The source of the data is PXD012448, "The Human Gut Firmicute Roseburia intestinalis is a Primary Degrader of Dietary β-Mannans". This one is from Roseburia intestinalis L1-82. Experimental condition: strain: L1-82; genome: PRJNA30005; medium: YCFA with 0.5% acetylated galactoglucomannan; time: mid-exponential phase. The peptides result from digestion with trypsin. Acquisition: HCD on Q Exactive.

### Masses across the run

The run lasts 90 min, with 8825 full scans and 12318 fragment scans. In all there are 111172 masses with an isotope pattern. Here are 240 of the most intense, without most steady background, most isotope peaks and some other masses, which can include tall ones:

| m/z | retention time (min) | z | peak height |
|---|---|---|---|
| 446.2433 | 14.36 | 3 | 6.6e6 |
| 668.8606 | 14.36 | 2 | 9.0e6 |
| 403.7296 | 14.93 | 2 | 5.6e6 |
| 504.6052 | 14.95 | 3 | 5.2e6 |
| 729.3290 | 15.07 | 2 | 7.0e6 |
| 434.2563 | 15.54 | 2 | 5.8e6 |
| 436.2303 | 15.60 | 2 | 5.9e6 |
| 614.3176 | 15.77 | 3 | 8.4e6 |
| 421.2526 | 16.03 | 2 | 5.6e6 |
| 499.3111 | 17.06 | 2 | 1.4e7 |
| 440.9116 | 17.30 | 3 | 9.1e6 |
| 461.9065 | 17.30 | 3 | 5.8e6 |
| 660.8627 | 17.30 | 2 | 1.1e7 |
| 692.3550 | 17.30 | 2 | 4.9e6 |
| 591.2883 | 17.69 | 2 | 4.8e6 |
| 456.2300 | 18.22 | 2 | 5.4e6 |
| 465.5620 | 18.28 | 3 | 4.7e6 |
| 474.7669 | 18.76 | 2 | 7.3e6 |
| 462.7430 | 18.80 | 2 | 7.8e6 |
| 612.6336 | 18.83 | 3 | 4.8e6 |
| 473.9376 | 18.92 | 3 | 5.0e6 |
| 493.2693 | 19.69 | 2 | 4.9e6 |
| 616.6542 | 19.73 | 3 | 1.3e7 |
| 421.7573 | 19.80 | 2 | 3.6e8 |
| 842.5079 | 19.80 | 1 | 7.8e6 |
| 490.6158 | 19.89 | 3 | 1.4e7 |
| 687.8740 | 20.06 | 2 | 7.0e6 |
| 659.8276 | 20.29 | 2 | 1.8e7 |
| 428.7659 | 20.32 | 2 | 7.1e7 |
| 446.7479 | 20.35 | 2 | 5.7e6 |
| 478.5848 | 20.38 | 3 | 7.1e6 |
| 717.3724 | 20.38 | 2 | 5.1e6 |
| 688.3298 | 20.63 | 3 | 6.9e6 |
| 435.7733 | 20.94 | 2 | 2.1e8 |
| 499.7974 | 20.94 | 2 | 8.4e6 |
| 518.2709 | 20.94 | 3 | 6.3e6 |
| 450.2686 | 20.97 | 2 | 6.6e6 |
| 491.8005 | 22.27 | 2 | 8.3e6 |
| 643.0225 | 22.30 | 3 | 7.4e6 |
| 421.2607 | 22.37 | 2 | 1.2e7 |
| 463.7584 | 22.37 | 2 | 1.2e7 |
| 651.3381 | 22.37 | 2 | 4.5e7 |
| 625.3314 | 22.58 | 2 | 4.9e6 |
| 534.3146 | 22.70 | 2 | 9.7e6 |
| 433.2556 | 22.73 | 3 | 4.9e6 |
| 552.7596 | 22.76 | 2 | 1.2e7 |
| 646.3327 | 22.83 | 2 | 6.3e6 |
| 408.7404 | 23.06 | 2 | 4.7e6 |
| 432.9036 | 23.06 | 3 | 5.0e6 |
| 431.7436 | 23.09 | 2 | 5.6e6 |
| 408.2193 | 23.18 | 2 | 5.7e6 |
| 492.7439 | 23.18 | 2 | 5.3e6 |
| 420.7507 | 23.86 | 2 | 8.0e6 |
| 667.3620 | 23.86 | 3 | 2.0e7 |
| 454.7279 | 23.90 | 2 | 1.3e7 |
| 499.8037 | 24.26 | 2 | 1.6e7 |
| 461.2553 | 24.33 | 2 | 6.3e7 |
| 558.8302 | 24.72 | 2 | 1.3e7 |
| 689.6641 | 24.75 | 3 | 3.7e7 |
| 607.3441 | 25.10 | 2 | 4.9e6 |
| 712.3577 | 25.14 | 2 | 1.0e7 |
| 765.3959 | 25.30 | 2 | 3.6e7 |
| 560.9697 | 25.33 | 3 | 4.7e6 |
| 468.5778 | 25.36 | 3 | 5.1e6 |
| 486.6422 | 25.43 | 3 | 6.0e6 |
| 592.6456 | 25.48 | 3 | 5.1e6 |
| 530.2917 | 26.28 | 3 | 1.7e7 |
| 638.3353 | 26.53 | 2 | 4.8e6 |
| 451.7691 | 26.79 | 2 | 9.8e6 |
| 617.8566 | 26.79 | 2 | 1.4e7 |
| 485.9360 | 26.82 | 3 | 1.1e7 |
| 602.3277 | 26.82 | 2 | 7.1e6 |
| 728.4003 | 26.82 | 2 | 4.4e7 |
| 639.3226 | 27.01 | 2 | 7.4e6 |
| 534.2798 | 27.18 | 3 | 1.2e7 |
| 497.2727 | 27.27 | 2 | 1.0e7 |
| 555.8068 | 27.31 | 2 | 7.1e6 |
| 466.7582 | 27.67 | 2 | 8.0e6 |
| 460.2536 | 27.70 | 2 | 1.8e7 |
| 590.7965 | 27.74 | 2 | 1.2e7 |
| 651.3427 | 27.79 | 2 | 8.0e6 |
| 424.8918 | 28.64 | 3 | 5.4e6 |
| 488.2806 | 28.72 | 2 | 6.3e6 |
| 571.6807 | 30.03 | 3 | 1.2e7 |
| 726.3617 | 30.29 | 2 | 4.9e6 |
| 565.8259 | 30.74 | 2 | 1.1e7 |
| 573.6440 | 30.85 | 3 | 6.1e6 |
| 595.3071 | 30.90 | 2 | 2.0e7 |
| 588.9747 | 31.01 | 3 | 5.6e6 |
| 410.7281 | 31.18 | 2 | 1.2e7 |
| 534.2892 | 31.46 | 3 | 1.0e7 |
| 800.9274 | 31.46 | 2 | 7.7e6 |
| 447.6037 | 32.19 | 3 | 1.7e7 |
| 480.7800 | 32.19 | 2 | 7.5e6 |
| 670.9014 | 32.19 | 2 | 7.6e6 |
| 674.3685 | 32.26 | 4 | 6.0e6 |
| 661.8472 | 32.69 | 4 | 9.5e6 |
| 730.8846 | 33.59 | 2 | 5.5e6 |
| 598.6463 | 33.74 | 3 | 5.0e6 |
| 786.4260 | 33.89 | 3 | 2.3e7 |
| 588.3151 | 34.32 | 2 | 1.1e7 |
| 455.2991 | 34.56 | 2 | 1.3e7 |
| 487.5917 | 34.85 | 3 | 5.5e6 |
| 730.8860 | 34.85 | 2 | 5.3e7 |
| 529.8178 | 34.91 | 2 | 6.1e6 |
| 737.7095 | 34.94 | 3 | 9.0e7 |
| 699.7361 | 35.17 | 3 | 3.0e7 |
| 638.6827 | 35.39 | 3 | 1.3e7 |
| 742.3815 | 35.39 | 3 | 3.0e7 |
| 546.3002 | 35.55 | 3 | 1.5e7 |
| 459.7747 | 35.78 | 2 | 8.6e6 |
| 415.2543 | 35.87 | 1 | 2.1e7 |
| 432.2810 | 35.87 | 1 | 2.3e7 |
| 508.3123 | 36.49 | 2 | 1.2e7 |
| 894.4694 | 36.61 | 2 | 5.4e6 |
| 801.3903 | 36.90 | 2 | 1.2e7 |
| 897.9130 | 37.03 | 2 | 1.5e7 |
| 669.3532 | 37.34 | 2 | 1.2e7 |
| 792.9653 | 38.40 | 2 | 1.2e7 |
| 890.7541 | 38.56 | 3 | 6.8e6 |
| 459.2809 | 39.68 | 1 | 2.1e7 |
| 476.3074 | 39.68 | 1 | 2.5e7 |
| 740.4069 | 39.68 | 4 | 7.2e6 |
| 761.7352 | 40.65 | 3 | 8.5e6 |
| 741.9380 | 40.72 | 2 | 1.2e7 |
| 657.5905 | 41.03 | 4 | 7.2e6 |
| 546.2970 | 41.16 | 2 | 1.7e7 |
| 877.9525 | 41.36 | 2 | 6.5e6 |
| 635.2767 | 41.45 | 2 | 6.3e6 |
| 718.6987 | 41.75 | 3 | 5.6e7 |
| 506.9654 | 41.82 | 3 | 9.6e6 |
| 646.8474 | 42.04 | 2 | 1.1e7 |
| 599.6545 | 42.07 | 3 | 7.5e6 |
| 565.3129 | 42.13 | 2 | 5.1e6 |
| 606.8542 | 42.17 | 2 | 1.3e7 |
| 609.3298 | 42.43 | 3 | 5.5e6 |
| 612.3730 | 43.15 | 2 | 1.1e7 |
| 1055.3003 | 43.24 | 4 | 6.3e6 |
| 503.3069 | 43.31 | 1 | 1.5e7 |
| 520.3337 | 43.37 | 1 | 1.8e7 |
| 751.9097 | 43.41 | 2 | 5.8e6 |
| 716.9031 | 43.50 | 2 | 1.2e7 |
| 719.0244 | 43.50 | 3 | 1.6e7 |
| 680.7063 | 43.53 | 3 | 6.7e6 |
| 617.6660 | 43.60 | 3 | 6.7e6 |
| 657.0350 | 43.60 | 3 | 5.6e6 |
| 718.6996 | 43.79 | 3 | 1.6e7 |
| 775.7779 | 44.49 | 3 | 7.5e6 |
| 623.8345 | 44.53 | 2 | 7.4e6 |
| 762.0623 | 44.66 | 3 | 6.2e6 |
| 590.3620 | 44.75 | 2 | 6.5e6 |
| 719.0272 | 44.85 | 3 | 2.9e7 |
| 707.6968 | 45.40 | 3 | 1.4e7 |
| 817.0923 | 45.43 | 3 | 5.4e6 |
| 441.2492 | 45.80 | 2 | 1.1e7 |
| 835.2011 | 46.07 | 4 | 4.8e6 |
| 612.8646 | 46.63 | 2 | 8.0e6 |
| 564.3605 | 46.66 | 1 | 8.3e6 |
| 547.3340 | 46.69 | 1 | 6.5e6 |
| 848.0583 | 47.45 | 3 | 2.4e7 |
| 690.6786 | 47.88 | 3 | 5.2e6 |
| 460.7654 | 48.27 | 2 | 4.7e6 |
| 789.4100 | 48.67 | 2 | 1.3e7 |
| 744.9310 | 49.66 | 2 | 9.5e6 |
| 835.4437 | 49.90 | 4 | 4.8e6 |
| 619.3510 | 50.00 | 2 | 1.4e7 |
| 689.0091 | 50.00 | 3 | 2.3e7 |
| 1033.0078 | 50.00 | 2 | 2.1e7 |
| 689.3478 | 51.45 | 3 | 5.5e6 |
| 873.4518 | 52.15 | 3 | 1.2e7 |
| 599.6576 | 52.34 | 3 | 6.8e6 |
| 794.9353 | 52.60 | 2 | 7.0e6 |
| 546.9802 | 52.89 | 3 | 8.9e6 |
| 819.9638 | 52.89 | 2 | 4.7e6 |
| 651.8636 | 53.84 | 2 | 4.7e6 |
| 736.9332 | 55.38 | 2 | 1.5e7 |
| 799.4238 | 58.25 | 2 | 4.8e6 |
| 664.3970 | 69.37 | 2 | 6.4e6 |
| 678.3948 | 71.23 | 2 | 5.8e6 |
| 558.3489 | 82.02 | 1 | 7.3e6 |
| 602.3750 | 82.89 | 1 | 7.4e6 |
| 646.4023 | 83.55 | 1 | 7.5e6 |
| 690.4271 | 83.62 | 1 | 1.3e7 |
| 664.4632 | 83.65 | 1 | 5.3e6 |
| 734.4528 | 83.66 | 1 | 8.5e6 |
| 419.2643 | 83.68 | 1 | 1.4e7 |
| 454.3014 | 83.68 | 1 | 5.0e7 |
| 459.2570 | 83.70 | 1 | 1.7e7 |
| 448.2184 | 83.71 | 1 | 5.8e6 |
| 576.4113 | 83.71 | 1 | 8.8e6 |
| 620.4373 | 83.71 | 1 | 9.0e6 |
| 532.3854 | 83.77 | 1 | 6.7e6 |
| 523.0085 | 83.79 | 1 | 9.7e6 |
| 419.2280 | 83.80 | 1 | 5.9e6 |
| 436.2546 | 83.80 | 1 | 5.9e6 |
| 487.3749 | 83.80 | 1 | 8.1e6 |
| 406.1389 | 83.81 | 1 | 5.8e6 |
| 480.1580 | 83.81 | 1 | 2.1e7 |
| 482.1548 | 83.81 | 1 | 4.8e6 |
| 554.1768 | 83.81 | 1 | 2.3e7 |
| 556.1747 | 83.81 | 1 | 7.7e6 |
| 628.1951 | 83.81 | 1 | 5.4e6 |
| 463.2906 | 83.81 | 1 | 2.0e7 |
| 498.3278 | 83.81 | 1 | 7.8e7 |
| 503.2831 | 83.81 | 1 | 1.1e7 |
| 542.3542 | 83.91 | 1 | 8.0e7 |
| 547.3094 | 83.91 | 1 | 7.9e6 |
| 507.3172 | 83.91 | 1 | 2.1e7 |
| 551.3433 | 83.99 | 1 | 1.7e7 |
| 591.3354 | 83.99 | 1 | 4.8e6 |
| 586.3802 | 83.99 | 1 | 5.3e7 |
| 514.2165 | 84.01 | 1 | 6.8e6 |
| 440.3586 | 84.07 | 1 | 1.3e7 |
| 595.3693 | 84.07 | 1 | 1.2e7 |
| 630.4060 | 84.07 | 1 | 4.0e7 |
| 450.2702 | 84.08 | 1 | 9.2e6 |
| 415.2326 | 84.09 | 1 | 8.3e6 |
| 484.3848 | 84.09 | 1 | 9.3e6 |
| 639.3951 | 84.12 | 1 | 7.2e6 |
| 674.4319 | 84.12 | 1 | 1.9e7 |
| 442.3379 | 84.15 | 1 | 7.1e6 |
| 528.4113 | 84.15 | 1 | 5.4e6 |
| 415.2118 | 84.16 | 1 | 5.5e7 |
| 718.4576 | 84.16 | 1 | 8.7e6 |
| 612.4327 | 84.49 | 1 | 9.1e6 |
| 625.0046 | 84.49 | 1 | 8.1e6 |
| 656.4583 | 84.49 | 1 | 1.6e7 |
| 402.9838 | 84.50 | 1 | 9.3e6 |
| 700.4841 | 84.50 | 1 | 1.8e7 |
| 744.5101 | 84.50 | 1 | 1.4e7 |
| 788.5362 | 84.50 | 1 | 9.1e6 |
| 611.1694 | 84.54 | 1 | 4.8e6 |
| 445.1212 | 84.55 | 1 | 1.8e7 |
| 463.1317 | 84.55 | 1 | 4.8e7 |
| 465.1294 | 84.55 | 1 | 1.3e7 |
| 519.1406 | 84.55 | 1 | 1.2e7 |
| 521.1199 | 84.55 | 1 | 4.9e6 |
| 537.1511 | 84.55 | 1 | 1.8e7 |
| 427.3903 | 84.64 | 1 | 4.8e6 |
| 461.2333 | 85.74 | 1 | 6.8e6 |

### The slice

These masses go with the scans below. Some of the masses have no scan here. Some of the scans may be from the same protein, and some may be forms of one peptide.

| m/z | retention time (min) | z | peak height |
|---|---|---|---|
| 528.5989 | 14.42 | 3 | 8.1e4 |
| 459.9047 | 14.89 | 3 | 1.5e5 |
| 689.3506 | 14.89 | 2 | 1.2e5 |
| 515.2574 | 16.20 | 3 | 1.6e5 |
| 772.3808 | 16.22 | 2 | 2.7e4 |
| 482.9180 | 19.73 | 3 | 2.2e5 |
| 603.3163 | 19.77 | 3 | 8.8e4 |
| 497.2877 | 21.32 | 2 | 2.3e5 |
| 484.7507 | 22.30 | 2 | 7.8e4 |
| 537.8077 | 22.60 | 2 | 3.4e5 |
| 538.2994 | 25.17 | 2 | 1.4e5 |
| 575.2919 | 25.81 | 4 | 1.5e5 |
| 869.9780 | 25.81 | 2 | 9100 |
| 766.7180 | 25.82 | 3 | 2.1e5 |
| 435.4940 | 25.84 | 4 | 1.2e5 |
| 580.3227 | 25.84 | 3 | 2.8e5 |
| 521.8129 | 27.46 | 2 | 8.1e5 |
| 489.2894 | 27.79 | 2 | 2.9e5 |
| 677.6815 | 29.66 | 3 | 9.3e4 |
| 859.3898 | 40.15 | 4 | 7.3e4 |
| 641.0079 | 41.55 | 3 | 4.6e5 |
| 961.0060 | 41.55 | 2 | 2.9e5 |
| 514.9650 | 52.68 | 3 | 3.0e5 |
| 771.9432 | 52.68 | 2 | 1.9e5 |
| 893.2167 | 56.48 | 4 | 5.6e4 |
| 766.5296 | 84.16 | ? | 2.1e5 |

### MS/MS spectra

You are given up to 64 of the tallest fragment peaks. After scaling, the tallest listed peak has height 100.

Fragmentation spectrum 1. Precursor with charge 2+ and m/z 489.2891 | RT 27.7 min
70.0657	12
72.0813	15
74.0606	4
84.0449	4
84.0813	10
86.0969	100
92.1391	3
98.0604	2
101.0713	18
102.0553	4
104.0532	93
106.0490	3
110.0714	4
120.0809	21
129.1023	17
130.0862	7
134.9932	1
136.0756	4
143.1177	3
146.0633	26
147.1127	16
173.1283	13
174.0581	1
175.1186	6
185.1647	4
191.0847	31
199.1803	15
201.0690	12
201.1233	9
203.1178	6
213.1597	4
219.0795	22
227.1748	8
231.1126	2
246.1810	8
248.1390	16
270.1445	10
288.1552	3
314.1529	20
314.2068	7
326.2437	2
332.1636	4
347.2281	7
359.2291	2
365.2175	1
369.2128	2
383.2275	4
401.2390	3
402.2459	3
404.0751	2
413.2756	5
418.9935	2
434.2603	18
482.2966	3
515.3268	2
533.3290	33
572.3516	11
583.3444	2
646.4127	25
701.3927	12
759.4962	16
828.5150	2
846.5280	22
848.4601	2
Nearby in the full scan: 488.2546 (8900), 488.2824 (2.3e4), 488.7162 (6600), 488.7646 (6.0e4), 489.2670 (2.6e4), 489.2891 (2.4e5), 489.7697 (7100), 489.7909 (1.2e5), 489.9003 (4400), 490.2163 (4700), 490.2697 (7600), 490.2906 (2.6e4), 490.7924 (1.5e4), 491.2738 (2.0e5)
Assignments:
86.0969	imm. L/I
104.0532	imm. M
533.3290	y5
191.0847	a2
646.4127	y6
846.5280	y8
219.0795	b2
314.1529	b3-H2O
434.2603	y4
129.1023	y1-H2O
147.1127	y1
759.4962	y7
72.0813	imm. V
199.1803	internal-LI-CO
173.1283	internal-SL-CO
201.0690	b2-H2O
84.0813	imm. K-NH3
270.1445	internal-VST-H2O
201.1233	internal-SL
227.1748	internal-LI
246.1810	y2
314.2068	internal-SLI
130.0862	y1-NH3
347.2281	y3
413.2756	internal-SLIV
332.1636	b3
213.1597	internal-IV
74.0606	imm. T
185.1647	internal-IV-CO
401.2390	internal-IVST
288.1552	internal-VST
828.5150	y8-H2O
326.2437	internal-LIV
Candidates, best first:
1. MSLIVSTVK (prob. 0.99)

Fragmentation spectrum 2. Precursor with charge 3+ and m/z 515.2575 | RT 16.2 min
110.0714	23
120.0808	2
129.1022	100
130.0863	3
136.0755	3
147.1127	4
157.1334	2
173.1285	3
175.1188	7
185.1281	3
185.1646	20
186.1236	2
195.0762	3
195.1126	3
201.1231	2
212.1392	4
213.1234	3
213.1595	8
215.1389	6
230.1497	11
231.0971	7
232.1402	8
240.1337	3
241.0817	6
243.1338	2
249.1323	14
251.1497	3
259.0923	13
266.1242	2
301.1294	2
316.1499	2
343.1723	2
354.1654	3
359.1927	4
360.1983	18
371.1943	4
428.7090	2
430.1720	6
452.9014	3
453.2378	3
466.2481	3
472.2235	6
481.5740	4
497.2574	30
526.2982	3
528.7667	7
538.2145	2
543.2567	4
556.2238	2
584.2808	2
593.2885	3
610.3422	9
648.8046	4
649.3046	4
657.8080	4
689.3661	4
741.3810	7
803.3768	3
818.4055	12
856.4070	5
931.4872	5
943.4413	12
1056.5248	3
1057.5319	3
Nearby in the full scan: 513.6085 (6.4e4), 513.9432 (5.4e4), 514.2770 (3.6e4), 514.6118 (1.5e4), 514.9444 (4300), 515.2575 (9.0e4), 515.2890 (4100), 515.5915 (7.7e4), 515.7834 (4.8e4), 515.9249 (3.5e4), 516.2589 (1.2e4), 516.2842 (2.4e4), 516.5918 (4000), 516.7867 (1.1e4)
Assignments:
497.2574	y4
110.0714	imm. H
360.1983	y3
249.1323	y4++
259.0923	internal-EE
943.4413	y8
230.1497	b2
610.3422	y5
232.1402	y2
231.0971	internal-EE-CO
741.3810	y6
528.7667	y9++
175.1188	y1
472.2235	y8++
241.0817	internal-EE-H2O
215.1389	internal-EL-CO
856.4070	y7
212.1392	b2-H2O
657.8080	y11++
649.3046	y11-H2O++ isotope
359.1927	b3
481.5740	y12+++
371.1943	y6++
648.8046	y11-H2O++
1057.5319	y9 isotope
593.2885	y10++
1056.5248	y9
251.1497	internal-IH
173.1285	internal-LS-CO
213.1234	b2-NH3
803.3768	b7
428.7090	y7++
266.1242	internal-HQ
201.1231	internal-LS
343.1723	y3-NH3
316.1499	internal-LSD
243.1338	internal-EL
Candidates, best first:
1. TKEELSDMIHQGR (prob. 0.98)

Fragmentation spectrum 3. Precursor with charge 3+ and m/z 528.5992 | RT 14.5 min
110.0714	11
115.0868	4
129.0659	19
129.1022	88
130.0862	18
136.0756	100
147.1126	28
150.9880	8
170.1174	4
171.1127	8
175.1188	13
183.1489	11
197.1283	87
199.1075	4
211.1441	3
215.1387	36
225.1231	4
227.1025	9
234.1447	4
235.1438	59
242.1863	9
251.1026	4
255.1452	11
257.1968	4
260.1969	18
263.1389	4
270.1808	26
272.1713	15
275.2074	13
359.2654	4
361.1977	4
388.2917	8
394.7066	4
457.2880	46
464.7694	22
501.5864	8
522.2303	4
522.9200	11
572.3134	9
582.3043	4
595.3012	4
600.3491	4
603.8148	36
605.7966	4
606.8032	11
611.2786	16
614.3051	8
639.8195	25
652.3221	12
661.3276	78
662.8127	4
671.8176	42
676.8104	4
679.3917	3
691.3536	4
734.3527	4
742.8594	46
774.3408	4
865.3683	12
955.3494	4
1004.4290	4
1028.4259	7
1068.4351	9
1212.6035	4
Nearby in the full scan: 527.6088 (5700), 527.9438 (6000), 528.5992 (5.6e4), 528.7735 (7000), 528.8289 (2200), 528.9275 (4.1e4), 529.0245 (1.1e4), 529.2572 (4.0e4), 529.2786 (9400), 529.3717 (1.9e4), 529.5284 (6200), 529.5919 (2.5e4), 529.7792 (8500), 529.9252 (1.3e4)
Assignments:
136.0756	imm. Y
661.3276	y11++
235.1438	a2
457.2880	y4
742.8594	y12++
603.8148	y10++
464.7694	y8++
272.1713	y2
175.1188	y1
652.3221	y11-H2O++
255.1452	y2-NH3
522.9200	precursor-NH3+++
572.3134	y5
734.3527	y12-NH3++
263.1389	b2
595.3012	y10-NH3++
Candidates, best first:
1. VYDYDRLSN(+0.98)GKPR (prob. 0.99)

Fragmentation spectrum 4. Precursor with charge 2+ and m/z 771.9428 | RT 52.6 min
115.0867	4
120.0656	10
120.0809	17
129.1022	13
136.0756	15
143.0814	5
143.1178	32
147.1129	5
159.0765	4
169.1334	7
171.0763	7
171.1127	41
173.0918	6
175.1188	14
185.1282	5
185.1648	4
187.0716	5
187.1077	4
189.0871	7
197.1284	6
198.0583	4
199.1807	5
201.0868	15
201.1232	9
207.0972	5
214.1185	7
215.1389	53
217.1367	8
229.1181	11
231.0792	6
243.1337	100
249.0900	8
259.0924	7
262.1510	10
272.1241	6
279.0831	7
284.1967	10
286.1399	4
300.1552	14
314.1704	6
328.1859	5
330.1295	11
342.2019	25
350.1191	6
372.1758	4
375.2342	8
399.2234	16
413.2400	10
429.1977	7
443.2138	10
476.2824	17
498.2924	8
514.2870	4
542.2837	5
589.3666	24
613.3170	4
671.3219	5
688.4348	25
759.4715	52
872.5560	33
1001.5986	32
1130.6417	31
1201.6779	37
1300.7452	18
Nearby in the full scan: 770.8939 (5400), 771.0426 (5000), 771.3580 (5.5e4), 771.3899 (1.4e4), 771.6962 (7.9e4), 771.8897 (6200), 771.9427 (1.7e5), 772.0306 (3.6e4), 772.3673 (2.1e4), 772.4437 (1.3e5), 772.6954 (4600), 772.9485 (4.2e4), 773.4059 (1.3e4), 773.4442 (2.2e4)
Assignments:
243.1337	b2
215.1389	a2
759.4715	y7
171.1127	internal-VA
1201.6779	y11
872.5560	y8
143.1178	internal-VA-CO
1001.5986	y9
1130.6417	y10
342.2019	b3
688.4348	y6
589.3666	y5
1300.7452	y12
476.2824	y4
201.0868	internal-AE
175.1188	y1
300.1552	internal-EVA
229.1181	internal-EV
330.1295	internal-AEE
262.1510	y2
413.2400	b4
443.2138	internal-AEEI
284.1967	internal-IAV
201.1232	internal-IS
375.2342	y3
259.0924	internal-EE
429.1977	internal-EVAE
173.0918	internal-AE-CO
314.1704	internal-EIA
185.1282	internal-IA
671.3219	b6
542.2837	b5
372.1758	internal-EEI
514.2870	a5
Candidates, best first:
1. LEVAEEIAVLTISR (prob. 0.90)

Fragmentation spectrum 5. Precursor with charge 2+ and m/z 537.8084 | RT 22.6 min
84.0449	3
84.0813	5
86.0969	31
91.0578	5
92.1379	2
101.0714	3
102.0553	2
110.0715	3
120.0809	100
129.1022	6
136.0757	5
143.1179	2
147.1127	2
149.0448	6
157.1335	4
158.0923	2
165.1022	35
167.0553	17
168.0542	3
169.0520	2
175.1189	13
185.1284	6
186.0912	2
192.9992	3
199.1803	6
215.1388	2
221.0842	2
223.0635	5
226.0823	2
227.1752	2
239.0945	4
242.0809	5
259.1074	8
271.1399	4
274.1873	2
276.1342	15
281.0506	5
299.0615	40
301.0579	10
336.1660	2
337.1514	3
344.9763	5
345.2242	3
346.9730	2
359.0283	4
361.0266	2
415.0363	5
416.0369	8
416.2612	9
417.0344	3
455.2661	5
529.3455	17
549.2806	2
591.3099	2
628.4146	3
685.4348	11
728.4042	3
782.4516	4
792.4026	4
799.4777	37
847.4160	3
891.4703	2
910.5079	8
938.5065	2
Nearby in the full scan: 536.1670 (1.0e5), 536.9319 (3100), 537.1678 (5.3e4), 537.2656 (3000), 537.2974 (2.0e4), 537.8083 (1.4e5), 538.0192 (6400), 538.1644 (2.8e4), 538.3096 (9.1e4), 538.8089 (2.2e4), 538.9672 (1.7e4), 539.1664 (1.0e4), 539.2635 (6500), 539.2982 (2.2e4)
Assignments:
120.0809	imm. F
799.4777	y8
86.0969	imm. L/I
529.3455	y5
276.1342	b2
175.1189	y1
685.4348	y7
416.2612	y4
259.1074	b2-NH3
910.5079	y9-NH3
185.1284	internal-IA
271.1399	internal-NGV
782.4516	y8-NH3
157.1335	internal-IA-CO
84.0449	imm. Q-NH3
101.0714	imm. Q
628.4146	y6
345.2242	y3
158.0923	y1-NH3
274.1873	y2
Candidates, best first:
1. FQNGVIAAVR (prob. 0.99)

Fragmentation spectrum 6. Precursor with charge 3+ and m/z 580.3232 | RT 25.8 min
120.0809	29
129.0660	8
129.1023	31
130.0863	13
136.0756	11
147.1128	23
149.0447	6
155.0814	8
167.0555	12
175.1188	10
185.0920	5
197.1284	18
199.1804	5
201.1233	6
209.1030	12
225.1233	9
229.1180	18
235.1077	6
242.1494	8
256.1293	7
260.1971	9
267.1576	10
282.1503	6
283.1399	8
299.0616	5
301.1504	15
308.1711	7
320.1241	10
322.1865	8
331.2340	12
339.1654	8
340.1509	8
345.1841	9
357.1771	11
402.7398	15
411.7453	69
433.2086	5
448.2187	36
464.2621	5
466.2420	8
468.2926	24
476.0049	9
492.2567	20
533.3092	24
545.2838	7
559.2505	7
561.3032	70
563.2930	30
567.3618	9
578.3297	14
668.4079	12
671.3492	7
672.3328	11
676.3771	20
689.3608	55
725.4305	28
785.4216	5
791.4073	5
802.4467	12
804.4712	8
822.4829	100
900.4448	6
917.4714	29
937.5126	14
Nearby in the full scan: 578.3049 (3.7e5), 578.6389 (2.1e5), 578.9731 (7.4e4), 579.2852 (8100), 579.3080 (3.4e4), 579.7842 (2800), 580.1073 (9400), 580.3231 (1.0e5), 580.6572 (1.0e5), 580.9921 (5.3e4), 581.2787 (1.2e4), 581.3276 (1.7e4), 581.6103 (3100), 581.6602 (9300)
Assignments:
822.4829	y8
561.3032	b5
411.7453	y8++
689.3608	b6
448.2187	b4
129.1023	y1-H2O
563.2930	internal-PGTVHA
917.4714	b8
120.0809	imm. F
725.4305	y7
468.2926	y4
533.3092	a5
147.1128	y1
492.2567	internal-PGTVH
229.1180	internal-ID
402.7398	y8-H2O++
301.1504	b3
937.5126	y9
130.0863	y1-NH3
802.4467	b7
668.4079	y6
209.1030	internal-HA
331.2340	y3
672.3328	b6-NH3
357.1771	internal-QID
320.1241	internal-GDF
567.3618	y5
345.1841	b6++
260.1971	y2
283.1399	b3-H2O
155.0814	internal-PG
322.1865	internal-HAI
804.4712	y8-H2O
242.1494	internal-IQ
671.3492	b6-H2O
256.1293	internal-PGT
308.1711	internal-VHA
900.4448	b8-NH3
201.1233	internal-TV
785.4216	b7-NH3
433.2086	internal-GDFI
Candidates, best first:
1. KGDFIQIDPGTVHAIK (prob. 0.99)

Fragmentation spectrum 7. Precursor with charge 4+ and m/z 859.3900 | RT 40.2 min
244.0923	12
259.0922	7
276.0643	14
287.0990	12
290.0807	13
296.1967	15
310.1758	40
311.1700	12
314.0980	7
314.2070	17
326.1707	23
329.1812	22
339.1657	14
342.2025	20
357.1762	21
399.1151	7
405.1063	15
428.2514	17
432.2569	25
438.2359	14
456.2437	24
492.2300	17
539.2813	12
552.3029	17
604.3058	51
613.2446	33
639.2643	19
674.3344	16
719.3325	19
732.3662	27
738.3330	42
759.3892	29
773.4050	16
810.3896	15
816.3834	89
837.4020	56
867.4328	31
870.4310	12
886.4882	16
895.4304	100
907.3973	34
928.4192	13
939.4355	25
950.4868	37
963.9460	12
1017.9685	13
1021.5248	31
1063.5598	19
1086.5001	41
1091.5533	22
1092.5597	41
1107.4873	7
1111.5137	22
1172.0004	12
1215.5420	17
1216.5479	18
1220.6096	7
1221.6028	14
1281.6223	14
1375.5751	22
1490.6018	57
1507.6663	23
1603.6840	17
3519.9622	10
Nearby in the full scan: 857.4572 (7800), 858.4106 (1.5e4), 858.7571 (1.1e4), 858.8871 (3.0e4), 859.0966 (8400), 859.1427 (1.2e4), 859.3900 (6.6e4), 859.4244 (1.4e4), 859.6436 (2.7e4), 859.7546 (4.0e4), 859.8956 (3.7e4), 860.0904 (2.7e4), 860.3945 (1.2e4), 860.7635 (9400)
Assignments:
895.4304	b7
816.3834	y8
604.3058	y6
1092.5597	b9 isotope
907.3973	y17++
613.2446	internal-PVEGDD
867.4328	a7
732.3662	b6
432.2569	y4
326.1707	internal-PVE
1507.6663	b13
1091.5533	b9
1111.5137	y11
329.1812	internal-GISA
719.3325	y7
1063.5598	a9
1221.6028	b10 isotope
1281.6223	y13
1172.0004	y22++
963.9460	y18++
1107.4873	y21++
1220.6096	b10
Candidates, best first:
1. LREEFGYPVEGDDIGEC(+57.02)WGISAHPN(+0.98)GDGTVR with an M+1 precursor (prob. 0.90)

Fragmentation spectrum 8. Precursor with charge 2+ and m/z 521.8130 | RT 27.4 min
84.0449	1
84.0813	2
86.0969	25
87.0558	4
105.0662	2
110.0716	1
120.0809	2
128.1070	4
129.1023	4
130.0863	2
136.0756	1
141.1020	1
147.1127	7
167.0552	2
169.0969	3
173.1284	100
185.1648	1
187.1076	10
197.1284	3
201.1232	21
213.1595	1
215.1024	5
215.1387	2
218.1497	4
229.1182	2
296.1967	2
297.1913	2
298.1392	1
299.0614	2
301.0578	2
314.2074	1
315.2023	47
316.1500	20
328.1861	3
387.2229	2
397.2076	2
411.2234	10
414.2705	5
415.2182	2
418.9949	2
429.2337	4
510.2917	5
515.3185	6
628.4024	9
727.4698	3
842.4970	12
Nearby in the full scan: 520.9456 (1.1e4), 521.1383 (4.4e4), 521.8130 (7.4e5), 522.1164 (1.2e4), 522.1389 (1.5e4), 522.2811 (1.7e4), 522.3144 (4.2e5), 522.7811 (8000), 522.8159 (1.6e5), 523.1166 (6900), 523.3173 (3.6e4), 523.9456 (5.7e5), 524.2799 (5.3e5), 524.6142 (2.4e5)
Assignments:
173.1284	a2
315.2023	y3
86.0969	imm. L/I
201.1232	b2
316.1500	b3
842.4970	y8
187.1076	internal-DV-CO
628.4024	y6
147.1127	y1
515.3185	y5
215.1024	internal-DV
510.2917	b5-H2O
414.2705	y4
129.1023	y1-H2O
429.2337	internal-DVIT
218.1497	y2
727.4698	y7
169.0969	internal-PA
197.1284	internal-VP
328.1861	internal-IDV
415.2182	b4
296.1967	internal-VIT-H2O
387.2229	a4
297.1913	y3-H2O
84.0813	imm. K-NH3
397.2076	b4-H2O
229.1182	internal-ID
130.0863	y1-NH3
215.1387	internal-IT
141.1020	internal-PA-CO
314.2074	internal-VIT
185.1648	internal-VI-CO
213.1595	internal-VI
298.1392	b3-H2O
Candidates, best first:
1. SIDVITVPAK (prob. 0.99)

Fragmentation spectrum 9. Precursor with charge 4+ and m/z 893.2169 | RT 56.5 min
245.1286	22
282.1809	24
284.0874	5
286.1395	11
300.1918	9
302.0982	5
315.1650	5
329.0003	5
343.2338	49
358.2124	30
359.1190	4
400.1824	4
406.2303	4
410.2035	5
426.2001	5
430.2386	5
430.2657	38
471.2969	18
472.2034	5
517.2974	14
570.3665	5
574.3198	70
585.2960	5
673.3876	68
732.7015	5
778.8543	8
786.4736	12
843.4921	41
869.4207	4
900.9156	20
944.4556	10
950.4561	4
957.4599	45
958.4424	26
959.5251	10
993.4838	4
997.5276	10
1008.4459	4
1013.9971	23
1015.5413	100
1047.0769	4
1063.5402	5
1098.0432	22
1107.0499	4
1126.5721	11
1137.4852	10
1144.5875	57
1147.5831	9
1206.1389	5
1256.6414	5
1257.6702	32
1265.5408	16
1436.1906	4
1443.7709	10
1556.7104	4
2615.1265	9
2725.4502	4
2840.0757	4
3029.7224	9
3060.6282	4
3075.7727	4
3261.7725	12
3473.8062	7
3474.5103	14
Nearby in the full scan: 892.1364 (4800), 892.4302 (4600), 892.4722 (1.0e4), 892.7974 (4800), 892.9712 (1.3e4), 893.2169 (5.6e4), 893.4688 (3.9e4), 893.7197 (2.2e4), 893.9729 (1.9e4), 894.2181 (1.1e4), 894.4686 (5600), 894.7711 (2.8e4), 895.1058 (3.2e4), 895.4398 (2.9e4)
Assignments:
1015.5413	y11
574.3198	y6
673.3876	y7
1144.5875	y12
343.2338	y3
957.4599	b16++
843.4921	y9
430.2657	y4
1257.6702	y13
358.2124	internal-PFL
282.1809	internal-LVS-H2O
1013.9971	b17++
245.1286	internal-PF
1098.0432	b19-H2O++
900.9156	b15++
471.2969	internal-PFLL
1265.5408	b11
517.2974	y5
786.4736	y8
286.1395	b3
1126.5721	y12-H2O
1443.7709	y15
997.5276	y11-H2O
1137.4852	b10
300.1918	internal-LVS
1147.5831	b20-H2O++
778.8543	b13++
570.3665	internal-PFLLV
1063.5402	b18++
302.0982	internal-EGD
585.2960	b6
284.0874	internal-EGD-H2O
400.1824	b4
1008.4459	b9
1107.0499	b19++
359.1190	internal-EGDG
1556.7104	b13
Candidates, best first:
1. ADVNGKM(+15.99)EFEQKYPFLLVSVLEGDGIVGSSPVK with an M+1 precursor (prob. 0.99)

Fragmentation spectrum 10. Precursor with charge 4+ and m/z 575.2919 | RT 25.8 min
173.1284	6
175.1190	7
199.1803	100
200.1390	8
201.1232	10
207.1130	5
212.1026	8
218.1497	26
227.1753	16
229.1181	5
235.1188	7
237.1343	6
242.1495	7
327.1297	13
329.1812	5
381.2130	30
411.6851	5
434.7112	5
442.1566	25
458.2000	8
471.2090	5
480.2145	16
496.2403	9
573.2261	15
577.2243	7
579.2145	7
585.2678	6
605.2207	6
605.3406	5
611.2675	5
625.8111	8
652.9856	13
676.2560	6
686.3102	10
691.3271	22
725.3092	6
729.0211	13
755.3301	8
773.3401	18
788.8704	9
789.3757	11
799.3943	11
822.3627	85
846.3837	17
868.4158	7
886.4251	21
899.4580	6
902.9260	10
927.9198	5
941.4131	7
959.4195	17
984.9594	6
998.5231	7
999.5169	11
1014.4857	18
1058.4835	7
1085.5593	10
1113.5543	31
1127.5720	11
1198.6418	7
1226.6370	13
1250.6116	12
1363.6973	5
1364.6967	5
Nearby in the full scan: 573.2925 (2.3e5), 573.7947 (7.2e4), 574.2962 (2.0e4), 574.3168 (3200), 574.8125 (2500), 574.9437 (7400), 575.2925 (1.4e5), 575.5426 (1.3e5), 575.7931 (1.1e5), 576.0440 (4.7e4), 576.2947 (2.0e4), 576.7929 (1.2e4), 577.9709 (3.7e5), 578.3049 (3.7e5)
Assignments:
199.1803	a2
822.3627	y7
381.2130	y3
218.1497	y2
442.1566	internal-PNDD
691.3271	y18+++
959.4195	y8
227.1753	b2
480.2145	y8++
652.9856	y17+++
729.0211	y19+++
327.1297	internal-PND
999.5169	b9
799.3943	b7
201.1232	y2-NH3
496.2403	y4
458.2000	internal-DARD
200.1390	y2-H2O
212.1026	internal-PN
1058.4835	y9
941.4131	y8-H2O
235.1188	internal-HP
242.1495	internal-IQ
237.1343	internal-VH
676.2560	internal-PNDDYA
585.2678	y10-NH3++
605.2207	internal-PNDDY
725.3092	y6
329.1812	internal-SIQ
611.2675	y5
471.2090	y8-H2O++
229.1181	internal-ID
411.6851	y7++
Candidates, best first:
1. IIDARDDLSIQVHPNDDYAK (prob. 0.90)
2. IIDARDDSLIQVHPNDDYAK (prob. 0.05)

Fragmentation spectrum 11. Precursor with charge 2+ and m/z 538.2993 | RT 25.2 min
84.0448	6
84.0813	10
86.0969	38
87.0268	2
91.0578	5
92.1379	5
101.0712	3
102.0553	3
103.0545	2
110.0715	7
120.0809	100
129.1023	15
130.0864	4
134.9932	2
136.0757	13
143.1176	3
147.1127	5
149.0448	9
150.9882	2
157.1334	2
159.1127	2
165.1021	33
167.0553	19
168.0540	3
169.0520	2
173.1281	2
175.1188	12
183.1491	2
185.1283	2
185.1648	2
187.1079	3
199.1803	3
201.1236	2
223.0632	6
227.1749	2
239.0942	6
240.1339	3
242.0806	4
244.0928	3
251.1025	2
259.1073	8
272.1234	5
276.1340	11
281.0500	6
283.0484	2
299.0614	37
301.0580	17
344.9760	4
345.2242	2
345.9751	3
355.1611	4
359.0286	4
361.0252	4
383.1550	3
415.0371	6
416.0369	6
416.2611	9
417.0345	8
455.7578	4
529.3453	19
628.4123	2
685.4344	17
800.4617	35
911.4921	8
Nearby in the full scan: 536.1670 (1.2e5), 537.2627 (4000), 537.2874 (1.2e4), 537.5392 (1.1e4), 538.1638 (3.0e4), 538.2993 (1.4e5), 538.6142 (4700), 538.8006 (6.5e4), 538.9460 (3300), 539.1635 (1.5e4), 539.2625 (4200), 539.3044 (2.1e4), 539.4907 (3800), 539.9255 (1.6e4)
Compared with scan 5, this peptide measures about 0.98 Da heavier. Shared peaks include that scan's b2, y1, y3, y4, y5, y6 and y7. Shifted by that mass: scan 5's y8 to 800.4617.
Assignments:
120.0809	imm. F
86.0969	imm. L/I
800.4617	y8
529.3453	y5
685.4344	y7
175.1188	y1
276.1340	b2
416.2611	y4
259.1073	b2-NH3
911.4921	y9-NH3
84.0448	imm. Q-NH3
272.1234	internal-N(+0.98)GV
244.0928	internal-QN(+0.98)
101.0712	imm. Q
185.1283	internal-IA
157.1334	internal-IA-CO
345.2242	y3
628.4123	y6
Candidates, best first:
1. FQN(+0.98)GVIAAVR (prob. 0.99)

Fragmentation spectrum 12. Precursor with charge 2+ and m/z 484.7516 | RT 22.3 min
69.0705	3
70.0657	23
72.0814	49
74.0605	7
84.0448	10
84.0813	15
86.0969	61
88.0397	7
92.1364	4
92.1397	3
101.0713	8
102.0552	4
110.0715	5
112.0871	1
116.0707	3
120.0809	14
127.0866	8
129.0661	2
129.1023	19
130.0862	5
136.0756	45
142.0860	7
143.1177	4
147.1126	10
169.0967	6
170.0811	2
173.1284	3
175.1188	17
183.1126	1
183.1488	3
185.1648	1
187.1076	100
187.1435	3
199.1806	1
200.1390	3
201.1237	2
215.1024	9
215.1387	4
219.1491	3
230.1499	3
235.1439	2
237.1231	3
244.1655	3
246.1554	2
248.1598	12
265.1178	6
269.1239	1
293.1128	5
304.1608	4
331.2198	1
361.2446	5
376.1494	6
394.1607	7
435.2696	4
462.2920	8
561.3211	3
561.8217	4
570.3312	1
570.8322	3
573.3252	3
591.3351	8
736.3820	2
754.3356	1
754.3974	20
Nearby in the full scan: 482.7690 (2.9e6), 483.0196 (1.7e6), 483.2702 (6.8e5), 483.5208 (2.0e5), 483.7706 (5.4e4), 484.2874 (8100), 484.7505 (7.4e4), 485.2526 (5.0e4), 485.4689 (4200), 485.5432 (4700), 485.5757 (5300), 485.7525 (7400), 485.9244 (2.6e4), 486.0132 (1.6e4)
Assignments:
187.1076	a2
86.0969	imm. L/I
72.0814	imm. V
136.0756	imm. Y
754.3974	y6
129.1023	y1-H2O
84.0813	imm. K-NH3
248.1598	y2
147.1126	y1
84.0448	imm. E-H2O
215.1024	b2
462.2920	y4
591.3351	y5
394.1607	internal-YET
74.0605	imm. T
88.0397	a1
265.1178	internal-YE-CO
376.1494	internal-YET-H2O
130.0862	y1-NH3
293.1128	internal-YE
361.2446	y3
102.0552	imm. E
215.1387	internal-TL
573.3252	y5-H2O
230.1499	y2-H2O
187.1435	internal-TL-CO
736.3820	y6-H2O
Candidates, best first:
1. DVYETLTK (prob. 0.99)

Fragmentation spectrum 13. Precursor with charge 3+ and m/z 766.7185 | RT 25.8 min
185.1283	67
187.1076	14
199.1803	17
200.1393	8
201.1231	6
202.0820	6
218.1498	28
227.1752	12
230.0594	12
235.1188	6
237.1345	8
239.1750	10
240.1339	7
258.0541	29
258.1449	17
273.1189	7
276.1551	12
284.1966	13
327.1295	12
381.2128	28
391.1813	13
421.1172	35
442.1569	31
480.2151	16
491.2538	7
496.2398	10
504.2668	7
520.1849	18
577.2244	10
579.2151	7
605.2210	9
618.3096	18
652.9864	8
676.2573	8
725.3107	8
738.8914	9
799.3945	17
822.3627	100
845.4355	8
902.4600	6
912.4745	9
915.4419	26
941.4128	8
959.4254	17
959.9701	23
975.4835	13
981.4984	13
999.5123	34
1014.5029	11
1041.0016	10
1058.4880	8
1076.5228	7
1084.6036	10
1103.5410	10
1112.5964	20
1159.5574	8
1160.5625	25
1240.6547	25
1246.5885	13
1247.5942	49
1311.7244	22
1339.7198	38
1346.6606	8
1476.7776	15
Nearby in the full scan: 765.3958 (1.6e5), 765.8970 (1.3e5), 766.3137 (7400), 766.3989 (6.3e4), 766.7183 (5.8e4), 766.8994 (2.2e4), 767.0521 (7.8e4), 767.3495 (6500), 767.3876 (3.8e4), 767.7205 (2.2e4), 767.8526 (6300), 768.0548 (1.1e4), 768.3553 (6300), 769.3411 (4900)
The same neutral mass as scan 10, in a different charge state and at about the same time. Recurring here: scan 10's y3, y4, y6, y7, y8, y8++, y9 and y17+++.
Assignments:
822.3627	y7
1339.7198	b12
999.5123	b9
442.1569	internal-PNDD
218.1498	y2
381.2128	y3
1240.6547	b11
1311.7244	a12
1112.5964	b10
199.1803	a2
799.3945	b7
959.4254	y8
480.2151	y8++
1476.7776	b13
981.4984	b9-H2O
227.1752	b2
327.1295	internal-PND
496.2398	y4
1041.0016	b18++
1084.6036	a10
605.2210	internal-PNDDY
738.8914	b13++
912.4745	b8
941.4128	y8-H2O
676.2573	internal-PNDDYA
1058.4880	y9
725.3107	y6
200.1393	y2-H2O
652.9864	y17+++
237.1345	internal-VH
491.2538	b9-H2O++
1076.5228	b19++
201.1231	y2-NH3
235.1188	internal-HP
Candidates, best first:
1. IIDARDDLSIQVHPNDDYAK (prob. 0.99)
Looks chimeric with: LAVSGGAENINLDEK [z=2] - b2 185.1283, y2 276.1551, b3 284.1966, y3 391.1813, y4 504.2668, y5 618.3096, y7 845.4355, y11 1159.5574, y12 1246.5885

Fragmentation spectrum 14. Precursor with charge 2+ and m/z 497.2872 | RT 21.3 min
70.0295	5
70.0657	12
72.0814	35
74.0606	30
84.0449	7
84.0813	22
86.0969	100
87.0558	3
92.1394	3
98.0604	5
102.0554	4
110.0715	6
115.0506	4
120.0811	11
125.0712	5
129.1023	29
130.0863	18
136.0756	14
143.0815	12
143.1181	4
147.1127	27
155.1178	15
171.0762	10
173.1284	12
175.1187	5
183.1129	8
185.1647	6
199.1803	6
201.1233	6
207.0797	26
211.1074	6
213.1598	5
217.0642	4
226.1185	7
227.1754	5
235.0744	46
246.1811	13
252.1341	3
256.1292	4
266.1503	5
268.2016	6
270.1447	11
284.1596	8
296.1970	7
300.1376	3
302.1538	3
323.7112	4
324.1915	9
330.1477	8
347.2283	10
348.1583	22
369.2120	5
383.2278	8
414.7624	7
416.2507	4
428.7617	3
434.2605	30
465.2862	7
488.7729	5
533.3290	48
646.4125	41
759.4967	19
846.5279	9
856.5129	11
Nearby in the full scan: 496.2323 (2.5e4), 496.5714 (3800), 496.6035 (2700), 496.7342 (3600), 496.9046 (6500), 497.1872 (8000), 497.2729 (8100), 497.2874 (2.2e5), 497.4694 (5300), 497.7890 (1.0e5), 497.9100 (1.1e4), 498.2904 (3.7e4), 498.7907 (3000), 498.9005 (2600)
Against scan 1, this peptide measures about 16.00 Da heavier. The peaks in common include that scan's y1, y2, y3, y4, y5, y6, y7 and y8. Shifted by that mass: that scan's b2 to 235.0744, b3 to 348.1583.
Assignments:
86.0969	imm. L/I
533.3290	y5
235.0744	b2
646.4125	y6
72.0814	imm. V
434.2605	y4
74.0606	imm. T
129.1023	y1-H2O
147.1127	y1
207.0797	a2
348.1583	b3
84.0813	imm. K-NH3
759.4967	y7
130.0863	y1-NH3
246.1811	y2
173.1284	internal-SL-CO
171.0762	b2-CH4SO
347.2283	y3
846.5279	y8
284.1596	b3-CH4SO
330.1477	b3-H2O
183.1129	internal-SL-H2O
414.7624	y8-H2O++
465.2862	precursor-CH4SO++
185.1647	internal-IV-CO
201.1233	internal-SL
199.1803	internal-LI-CO
213.1598	internal-IV
227.1754	internal-LI
488.7729	precursor-NH3++
217.0642	b2-H2O
323.7112	y6++
416.2507	y4-H2O
Candidates, best first:
1. M(+15.99)SLIVSTVK (prob. 0.99)

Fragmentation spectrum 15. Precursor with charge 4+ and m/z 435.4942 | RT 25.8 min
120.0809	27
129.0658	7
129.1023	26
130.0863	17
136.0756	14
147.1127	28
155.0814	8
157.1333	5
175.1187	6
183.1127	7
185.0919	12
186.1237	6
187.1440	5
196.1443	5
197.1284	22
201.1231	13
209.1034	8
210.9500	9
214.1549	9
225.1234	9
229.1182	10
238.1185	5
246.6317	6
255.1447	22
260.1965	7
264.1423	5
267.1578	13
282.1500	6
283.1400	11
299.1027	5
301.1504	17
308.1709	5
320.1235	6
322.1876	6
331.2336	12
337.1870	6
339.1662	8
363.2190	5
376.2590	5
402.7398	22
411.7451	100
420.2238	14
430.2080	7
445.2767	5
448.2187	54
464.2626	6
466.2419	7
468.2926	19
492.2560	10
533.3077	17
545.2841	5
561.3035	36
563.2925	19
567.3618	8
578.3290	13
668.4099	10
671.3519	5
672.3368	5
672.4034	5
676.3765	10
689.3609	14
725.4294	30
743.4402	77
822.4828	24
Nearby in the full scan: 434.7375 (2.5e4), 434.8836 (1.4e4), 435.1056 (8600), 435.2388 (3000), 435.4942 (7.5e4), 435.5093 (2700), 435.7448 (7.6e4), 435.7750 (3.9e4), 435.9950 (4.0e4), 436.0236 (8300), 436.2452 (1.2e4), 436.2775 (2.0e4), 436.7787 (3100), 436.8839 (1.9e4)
Same neutral mass as scan 6, at another charge and at about the same time. Shared peaks include scan 6's y2, y3, y4, y5, y6, y7, y8 and y8++.
Assignments:
411.7451	y8++
448.2187	b4
561.3035	b5
725.4294	y7
147.1127	y1
120.0809	imm. F
129.1023	y1-H2O
822.4828	y8
402.7398	y8-H2O++
563.2925	internal-PGTVHA
468.2926	y4
533.3077	a5
130.0863	y1-NH3
301.1504	b3
420.2238	a4
689.3609	b6
201.1231	internal-TV
331.2336	y3
283.1400	b3-H2O
668.4099	y6
492.2560	internal-PGTVH
229.1182	internal-ID
567.3618	y5
155.0814	internal-PG
209.1034	internal-HA
183.1127	internal-TV-H2O
430.2080	b4-H2O
260.1965	y2
320.1235	internal-GDF
186.1237	b2
322.1876	internal-HAI
308.1709	internal-VHA
672.3368	b6-NH3
671.3519	b6-H2O
363.2190	y7++
Candidates, best first:
1. KGDFIQIDPGTVHAIK (prob. 0.99)

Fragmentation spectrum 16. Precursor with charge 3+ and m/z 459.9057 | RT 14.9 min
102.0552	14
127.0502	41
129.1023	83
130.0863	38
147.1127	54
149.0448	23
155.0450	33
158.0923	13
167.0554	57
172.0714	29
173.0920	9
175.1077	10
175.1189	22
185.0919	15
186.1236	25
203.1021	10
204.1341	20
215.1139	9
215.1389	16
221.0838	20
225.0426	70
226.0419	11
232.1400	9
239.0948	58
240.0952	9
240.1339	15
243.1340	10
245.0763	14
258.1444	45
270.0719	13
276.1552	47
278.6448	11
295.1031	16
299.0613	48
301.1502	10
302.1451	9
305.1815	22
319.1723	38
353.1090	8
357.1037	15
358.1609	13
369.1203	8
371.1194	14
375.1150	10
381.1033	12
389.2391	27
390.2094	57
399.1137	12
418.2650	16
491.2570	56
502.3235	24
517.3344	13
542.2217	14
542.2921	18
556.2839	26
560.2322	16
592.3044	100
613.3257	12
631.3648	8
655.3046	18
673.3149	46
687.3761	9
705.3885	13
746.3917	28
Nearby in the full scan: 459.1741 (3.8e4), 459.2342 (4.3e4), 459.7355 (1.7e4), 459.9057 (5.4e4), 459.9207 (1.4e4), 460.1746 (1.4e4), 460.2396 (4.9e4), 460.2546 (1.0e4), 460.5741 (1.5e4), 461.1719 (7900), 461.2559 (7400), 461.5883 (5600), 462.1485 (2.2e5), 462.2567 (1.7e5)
Assignments:
592.3044	y6
390.2094	y4
491.2570	y5
673.3149	b7
258.1444	internal-GSI
319.1723	y3
186.1236	b2
175.1189	y1
655.3046	b7-H2O
560.2322	b6
240.1339	internal-GSI-H2O
542.2217	b6-H2O
158.0923	y1-NH3
705.3885	y7
301.1502	b3
375.1150	internal-DDGS
232.1400	y2
687.3761	y7-H2O
215.1139	y2-NH3
302.1451	y3-NH3
Candidates, best first:
1. GKDDGSIITTASGR (prob. 0.99)

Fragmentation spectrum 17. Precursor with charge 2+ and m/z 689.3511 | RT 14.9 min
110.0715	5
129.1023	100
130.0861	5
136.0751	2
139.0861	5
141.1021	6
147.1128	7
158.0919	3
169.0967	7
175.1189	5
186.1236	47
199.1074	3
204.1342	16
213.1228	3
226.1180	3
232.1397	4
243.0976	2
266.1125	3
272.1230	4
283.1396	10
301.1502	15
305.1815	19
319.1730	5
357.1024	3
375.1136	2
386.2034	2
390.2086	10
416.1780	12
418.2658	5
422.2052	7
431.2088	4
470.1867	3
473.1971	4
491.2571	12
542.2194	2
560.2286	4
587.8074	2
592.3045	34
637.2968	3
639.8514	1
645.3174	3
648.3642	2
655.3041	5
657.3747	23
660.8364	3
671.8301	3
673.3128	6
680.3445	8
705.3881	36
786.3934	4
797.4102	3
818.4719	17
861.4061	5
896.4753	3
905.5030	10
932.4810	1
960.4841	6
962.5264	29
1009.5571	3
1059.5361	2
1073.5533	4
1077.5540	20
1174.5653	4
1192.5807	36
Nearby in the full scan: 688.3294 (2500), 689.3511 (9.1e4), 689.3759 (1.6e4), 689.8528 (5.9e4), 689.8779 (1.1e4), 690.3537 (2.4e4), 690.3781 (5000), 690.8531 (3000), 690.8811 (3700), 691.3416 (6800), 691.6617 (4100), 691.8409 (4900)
Same neutral mass as scan 16, at another charge and at about the same time. Recurring here: that scan's b7, y1, y2, y3, y4, y5, y6 and y7.
Assignments:
186.1236	b2
705.3881	y7
1192.5807	y12
592.3045	y6
962.5264	y10
1077.5540	y11
818.4719	y8
301.1502	b3
491.2571	y5
416.1780	b4
905.5030	y9
390.2086	y4
283.1396	b3-H2O
680.3445	precursor-H2O++
169.0967	b2-NH3
673.3128	b7
175.1189	y1
319.1730	y3
655.3041	b7-H2O
232.1397	y2
1174.5653	y12-H2O
560.2286	b6
473.1971	b5
786.3934	b8
660.8364	y13++
645.3174	a7
158.0919	y1-NH3
542.2194	b6-H2O
375.1136	internal-DDGS
1059.5361	b11
Candidates, best first:
1. GKDDGSIITTASGR (prob. 0.99)

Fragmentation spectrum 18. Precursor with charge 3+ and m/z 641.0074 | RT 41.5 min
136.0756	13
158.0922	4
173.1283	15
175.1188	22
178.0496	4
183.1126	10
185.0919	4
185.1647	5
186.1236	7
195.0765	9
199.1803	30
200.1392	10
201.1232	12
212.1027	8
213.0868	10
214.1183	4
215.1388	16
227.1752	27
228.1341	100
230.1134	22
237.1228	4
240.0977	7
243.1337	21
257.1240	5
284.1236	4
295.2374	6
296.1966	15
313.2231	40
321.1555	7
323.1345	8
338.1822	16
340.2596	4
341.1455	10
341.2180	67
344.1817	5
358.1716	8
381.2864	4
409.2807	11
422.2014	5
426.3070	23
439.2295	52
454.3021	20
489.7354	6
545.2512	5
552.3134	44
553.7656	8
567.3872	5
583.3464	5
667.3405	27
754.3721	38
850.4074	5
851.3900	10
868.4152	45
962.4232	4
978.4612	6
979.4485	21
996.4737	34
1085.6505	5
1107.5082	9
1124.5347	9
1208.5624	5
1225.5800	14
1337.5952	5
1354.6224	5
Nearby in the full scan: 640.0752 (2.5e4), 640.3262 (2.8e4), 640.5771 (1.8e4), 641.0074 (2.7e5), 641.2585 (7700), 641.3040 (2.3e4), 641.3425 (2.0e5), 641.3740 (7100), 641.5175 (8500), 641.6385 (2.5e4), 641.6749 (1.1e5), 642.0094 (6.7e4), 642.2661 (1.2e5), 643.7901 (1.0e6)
Assignments:
228.1341	b3
341.2180	b4
439.2295	y3
868.4152	y7
552.3134	y4
313.2231	a4
754.3721	y6
996.4737	y8
199.1803	internal-LL-CO
227.1752	internal-LL
667.3405	y5
426.3070	a5
175.1188	y1
230.1134	internal-TQ
979.4485	y8-NH3
243.1337	internal-LE
454.3021	b5
338.1822	y2
215.1388	internal-IT
1225.5800	y10
136.0756	imm. Y
200.1392	a3
851.3900	y7-NH3
1107.5082	y9-NH3
1124.5347	y9
553.7656	y9-H2O++
212.1027	internal-TQ-H2O
358.1716	internal-TQQ
321.1555	y2-NH3
978.4612	y8-H2O
489.7354	y8-H2O++
850.4074	y7-H2O
1208.5624	y10-NH3
344.1817	internal-LET
567.3872	b6
1354.6224	y11
257.1240	internal-QQ
1337.5952	y11-NH3
422.2014	y3-NH3
158.0922	y1-NH3
340.2596	internal-LLI
Candidates, best first:
1. GGLLILETQQNSDITYR (prob. 0.99)

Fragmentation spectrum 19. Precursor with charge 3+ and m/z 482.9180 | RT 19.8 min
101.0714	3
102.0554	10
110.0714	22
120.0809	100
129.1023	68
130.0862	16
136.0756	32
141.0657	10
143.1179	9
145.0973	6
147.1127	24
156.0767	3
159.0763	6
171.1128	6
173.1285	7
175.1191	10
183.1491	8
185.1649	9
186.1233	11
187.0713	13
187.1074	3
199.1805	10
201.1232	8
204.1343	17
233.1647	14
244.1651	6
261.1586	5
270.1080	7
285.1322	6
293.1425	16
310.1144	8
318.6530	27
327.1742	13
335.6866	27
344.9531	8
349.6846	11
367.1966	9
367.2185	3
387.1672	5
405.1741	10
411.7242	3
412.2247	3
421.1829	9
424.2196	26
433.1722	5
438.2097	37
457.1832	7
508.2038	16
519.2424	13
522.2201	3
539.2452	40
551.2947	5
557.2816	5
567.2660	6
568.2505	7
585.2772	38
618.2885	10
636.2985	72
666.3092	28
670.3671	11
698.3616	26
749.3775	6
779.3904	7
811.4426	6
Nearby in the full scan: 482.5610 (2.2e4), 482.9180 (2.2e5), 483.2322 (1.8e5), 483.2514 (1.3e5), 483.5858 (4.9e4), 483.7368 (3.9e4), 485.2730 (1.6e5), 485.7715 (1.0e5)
Assignments:
120.0809	imm. F
636.2985	y6
129.1023	y1-H2O
539.2452	y5
585.2772	b5
438.2097	b4
136.0756	imm. Y
318.6530	y6++
424.2196	y4
698.3616	b6
147.1127	y1
110.0714	imm. H
204.1343	y2
130.0862	y1-NH3
293.1425	b5++
233.1647	internal-FI-CO
186.1233	b2
349.6846	b6++
670.3671	a6
367.1966	y3
421.1829	b4-NH3
310.1144	internal-GDH
270.1080	internal-PN(+0.98)G
457.1832	internal-GDHF
568.2505	b5-NH3
749.3775	y7
811.4426	b7
285.1322	internal-HF
567.2660	b5-H2O
557.2816	a5
261.1586	internal-FI
433.1722	internal-PN(+0.98)GY
187.1074	y2-NH3
522.2201	y5-NH3
Candidates, best first:
1. KGDHFILPN(+0.98)GYGK (prob. 0.99)

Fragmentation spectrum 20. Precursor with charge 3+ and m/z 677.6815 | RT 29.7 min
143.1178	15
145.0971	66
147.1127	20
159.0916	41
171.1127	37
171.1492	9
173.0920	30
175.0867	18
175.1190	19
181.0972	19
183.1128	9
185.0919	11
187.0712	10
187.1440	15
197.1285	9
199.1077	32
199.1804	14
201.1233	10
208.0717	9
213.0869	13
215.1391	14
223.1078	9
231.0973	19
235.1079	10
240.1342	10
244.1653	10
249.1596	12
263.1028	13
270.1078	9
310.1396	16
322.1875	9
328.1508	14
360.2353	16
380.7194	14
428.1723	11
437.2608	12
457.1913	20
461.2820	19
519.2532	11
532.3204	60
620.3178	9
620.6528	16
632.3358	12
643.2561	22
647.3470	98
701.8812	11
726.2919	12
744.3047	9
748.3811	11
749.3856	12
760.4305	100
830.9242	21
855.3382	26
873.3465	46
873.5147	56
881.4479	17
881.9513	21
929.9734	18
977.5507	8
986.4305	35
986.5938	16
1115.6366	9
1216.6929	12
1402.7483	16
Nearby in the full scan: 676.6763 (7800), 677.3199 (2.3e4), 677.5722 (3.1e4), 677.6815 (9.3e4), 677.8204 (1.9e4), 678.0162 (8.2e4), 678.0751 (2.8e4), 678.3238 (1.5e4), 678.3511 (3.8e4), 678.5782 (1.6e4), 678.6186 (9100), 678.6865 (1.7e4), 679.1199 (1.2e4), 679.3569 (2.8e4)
Assignments:
760.4305	y7
647.3470	y6
145.0971	a2
532.3204	y5
873.5147	y8
171.1127	internal-PT-CO
199.1077	internal-PT
173.0920	b2
643.2561	internal-PTEEGE
881.9513	y16++ isotope
830.9242	y15++
457.1913	internal-PTEE
147.1127	y1
231.0973	internal-TE
461.2820	y4
181.0972	internal-PT-H2O
929.9734	y17++
881.4479	y16++
1402.7483	y13
360.2353	y3
620.6528	y17+++ isotope
310.1396	internal-PTE-H2O
986.5938	y9
328.1508	internal-PTE
380.7194	y7++
213.0869	internal-TE-H2O
1216.6929	y11
437.2608	y8++
701.8812	y13++
187.0712	internal-EG
620.3178	y17+++
1115.6366	y10
Candidates, best first:
1. TAPTEEGETEIILDATGRK (prob. 0.99)

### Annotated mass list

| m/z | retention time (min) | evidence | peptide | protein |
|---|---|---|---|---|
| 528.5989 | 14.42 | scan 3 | VYDYDRLSN(+0.98)GKPR | bglA |
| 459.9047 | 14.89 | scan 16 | GKDDGSIITTASGR | Uncharacterized protein (C7G8T2) |
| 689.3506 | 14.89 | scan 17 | GKDDGSIITTASGR | Uncharacterized protein (C7G8T2) |
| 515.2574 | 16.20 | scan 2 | TKEELSDMIHQGR | bglA |
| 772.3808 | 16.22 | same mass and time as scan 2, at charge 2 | TKEELSDMIHQGR | bglA |
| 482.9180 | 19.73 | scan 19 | KGDHFILPN(+0.98)GYGK | bglA |
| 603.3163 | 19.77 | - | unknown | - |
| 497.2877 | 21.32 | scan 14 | M(+15.99)SLIVSTVK | bglA |
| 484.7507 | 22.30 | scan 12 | DVYETLTK | YlxR domain-containing protein (C7GDK9) |
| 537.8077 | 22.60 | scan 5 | FQNGVIAAVR | Uncharacterized protein (C7G8T2) |
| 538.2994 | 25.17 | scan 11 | FQN(+0.98)GVIAAVR | Uncharacterized protein (C7G8T2) |
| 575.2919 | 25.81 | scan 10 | IIDARDDLSIQVHPNDDYAK | bglA |
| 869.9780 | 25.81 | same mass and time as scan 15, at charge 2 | KGDFIQIDPGTVHAIK | bglA |
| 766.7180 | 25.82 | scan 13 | IIDARDDLSIQVHPNDDYAK | bglA |
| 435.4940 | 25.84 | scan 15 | KGDFIQIDPGTVHAIK | bglA |
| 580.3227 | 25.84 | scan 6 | KGDFIQIDPGTVHAIK | bglA |
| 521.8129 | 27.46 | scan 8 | SIDVITVPAK | bglA |
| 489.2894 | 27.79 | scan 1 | MSLIVSTVK | bglA |
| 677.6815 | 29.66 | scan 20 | TAPTEEGETEIILDATGRK | YlxR domain-containing protein (C7GDK9) |
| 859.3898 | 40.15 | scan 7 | LREEFGYPVEGDDIGEC(+57.02)WGISAHPN(+0.98)GDGTVR with an M+1 precursor | bglA |
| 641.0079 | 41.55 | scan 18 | GGLLILETQQNSDITYR | bglA |
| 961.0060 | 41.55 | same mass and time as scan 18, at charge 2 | GGLLILETQQNSDITYR | bglA |
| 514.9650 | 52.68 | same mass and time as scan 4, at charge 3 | LEVAEEIAVLTISR | crt |
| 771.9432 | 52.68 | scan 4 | LEVAEEIAVLTISR | crt |
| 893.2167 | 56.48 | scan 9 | ADVNGKM(+15.99)EFEQKYPFLLVSVLEGDGIVGSSPVK with an M+1 precursor | bglA |
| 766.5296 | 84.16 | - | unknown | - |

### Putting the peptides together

- Scans 1, 2, 3, 6, 7, 8, 9, 10, 13, 14, 15, 18 and 19: 10 peptides of Beta-glucosidase (bglA, A0AAQ2Z6L0). These scans cover residues 477-507, 541-560, 592-604, 616-661, 668-677, 708-753 and 760-768 of its 768 residues.
- Scans 5, 11, 16 and 17: 2 peptides of Uncharacterized protein (RIL182_00919, C7G8T2). These scans cover residues 162-175 and 185-194 of its 199 residues.
- Scans 12 and 20: 2 peptides of YlxR domain-containing protein (RIL182_02126, C7GDK9). These scans cover residues 29-47 and 81-88 of its 96 residues.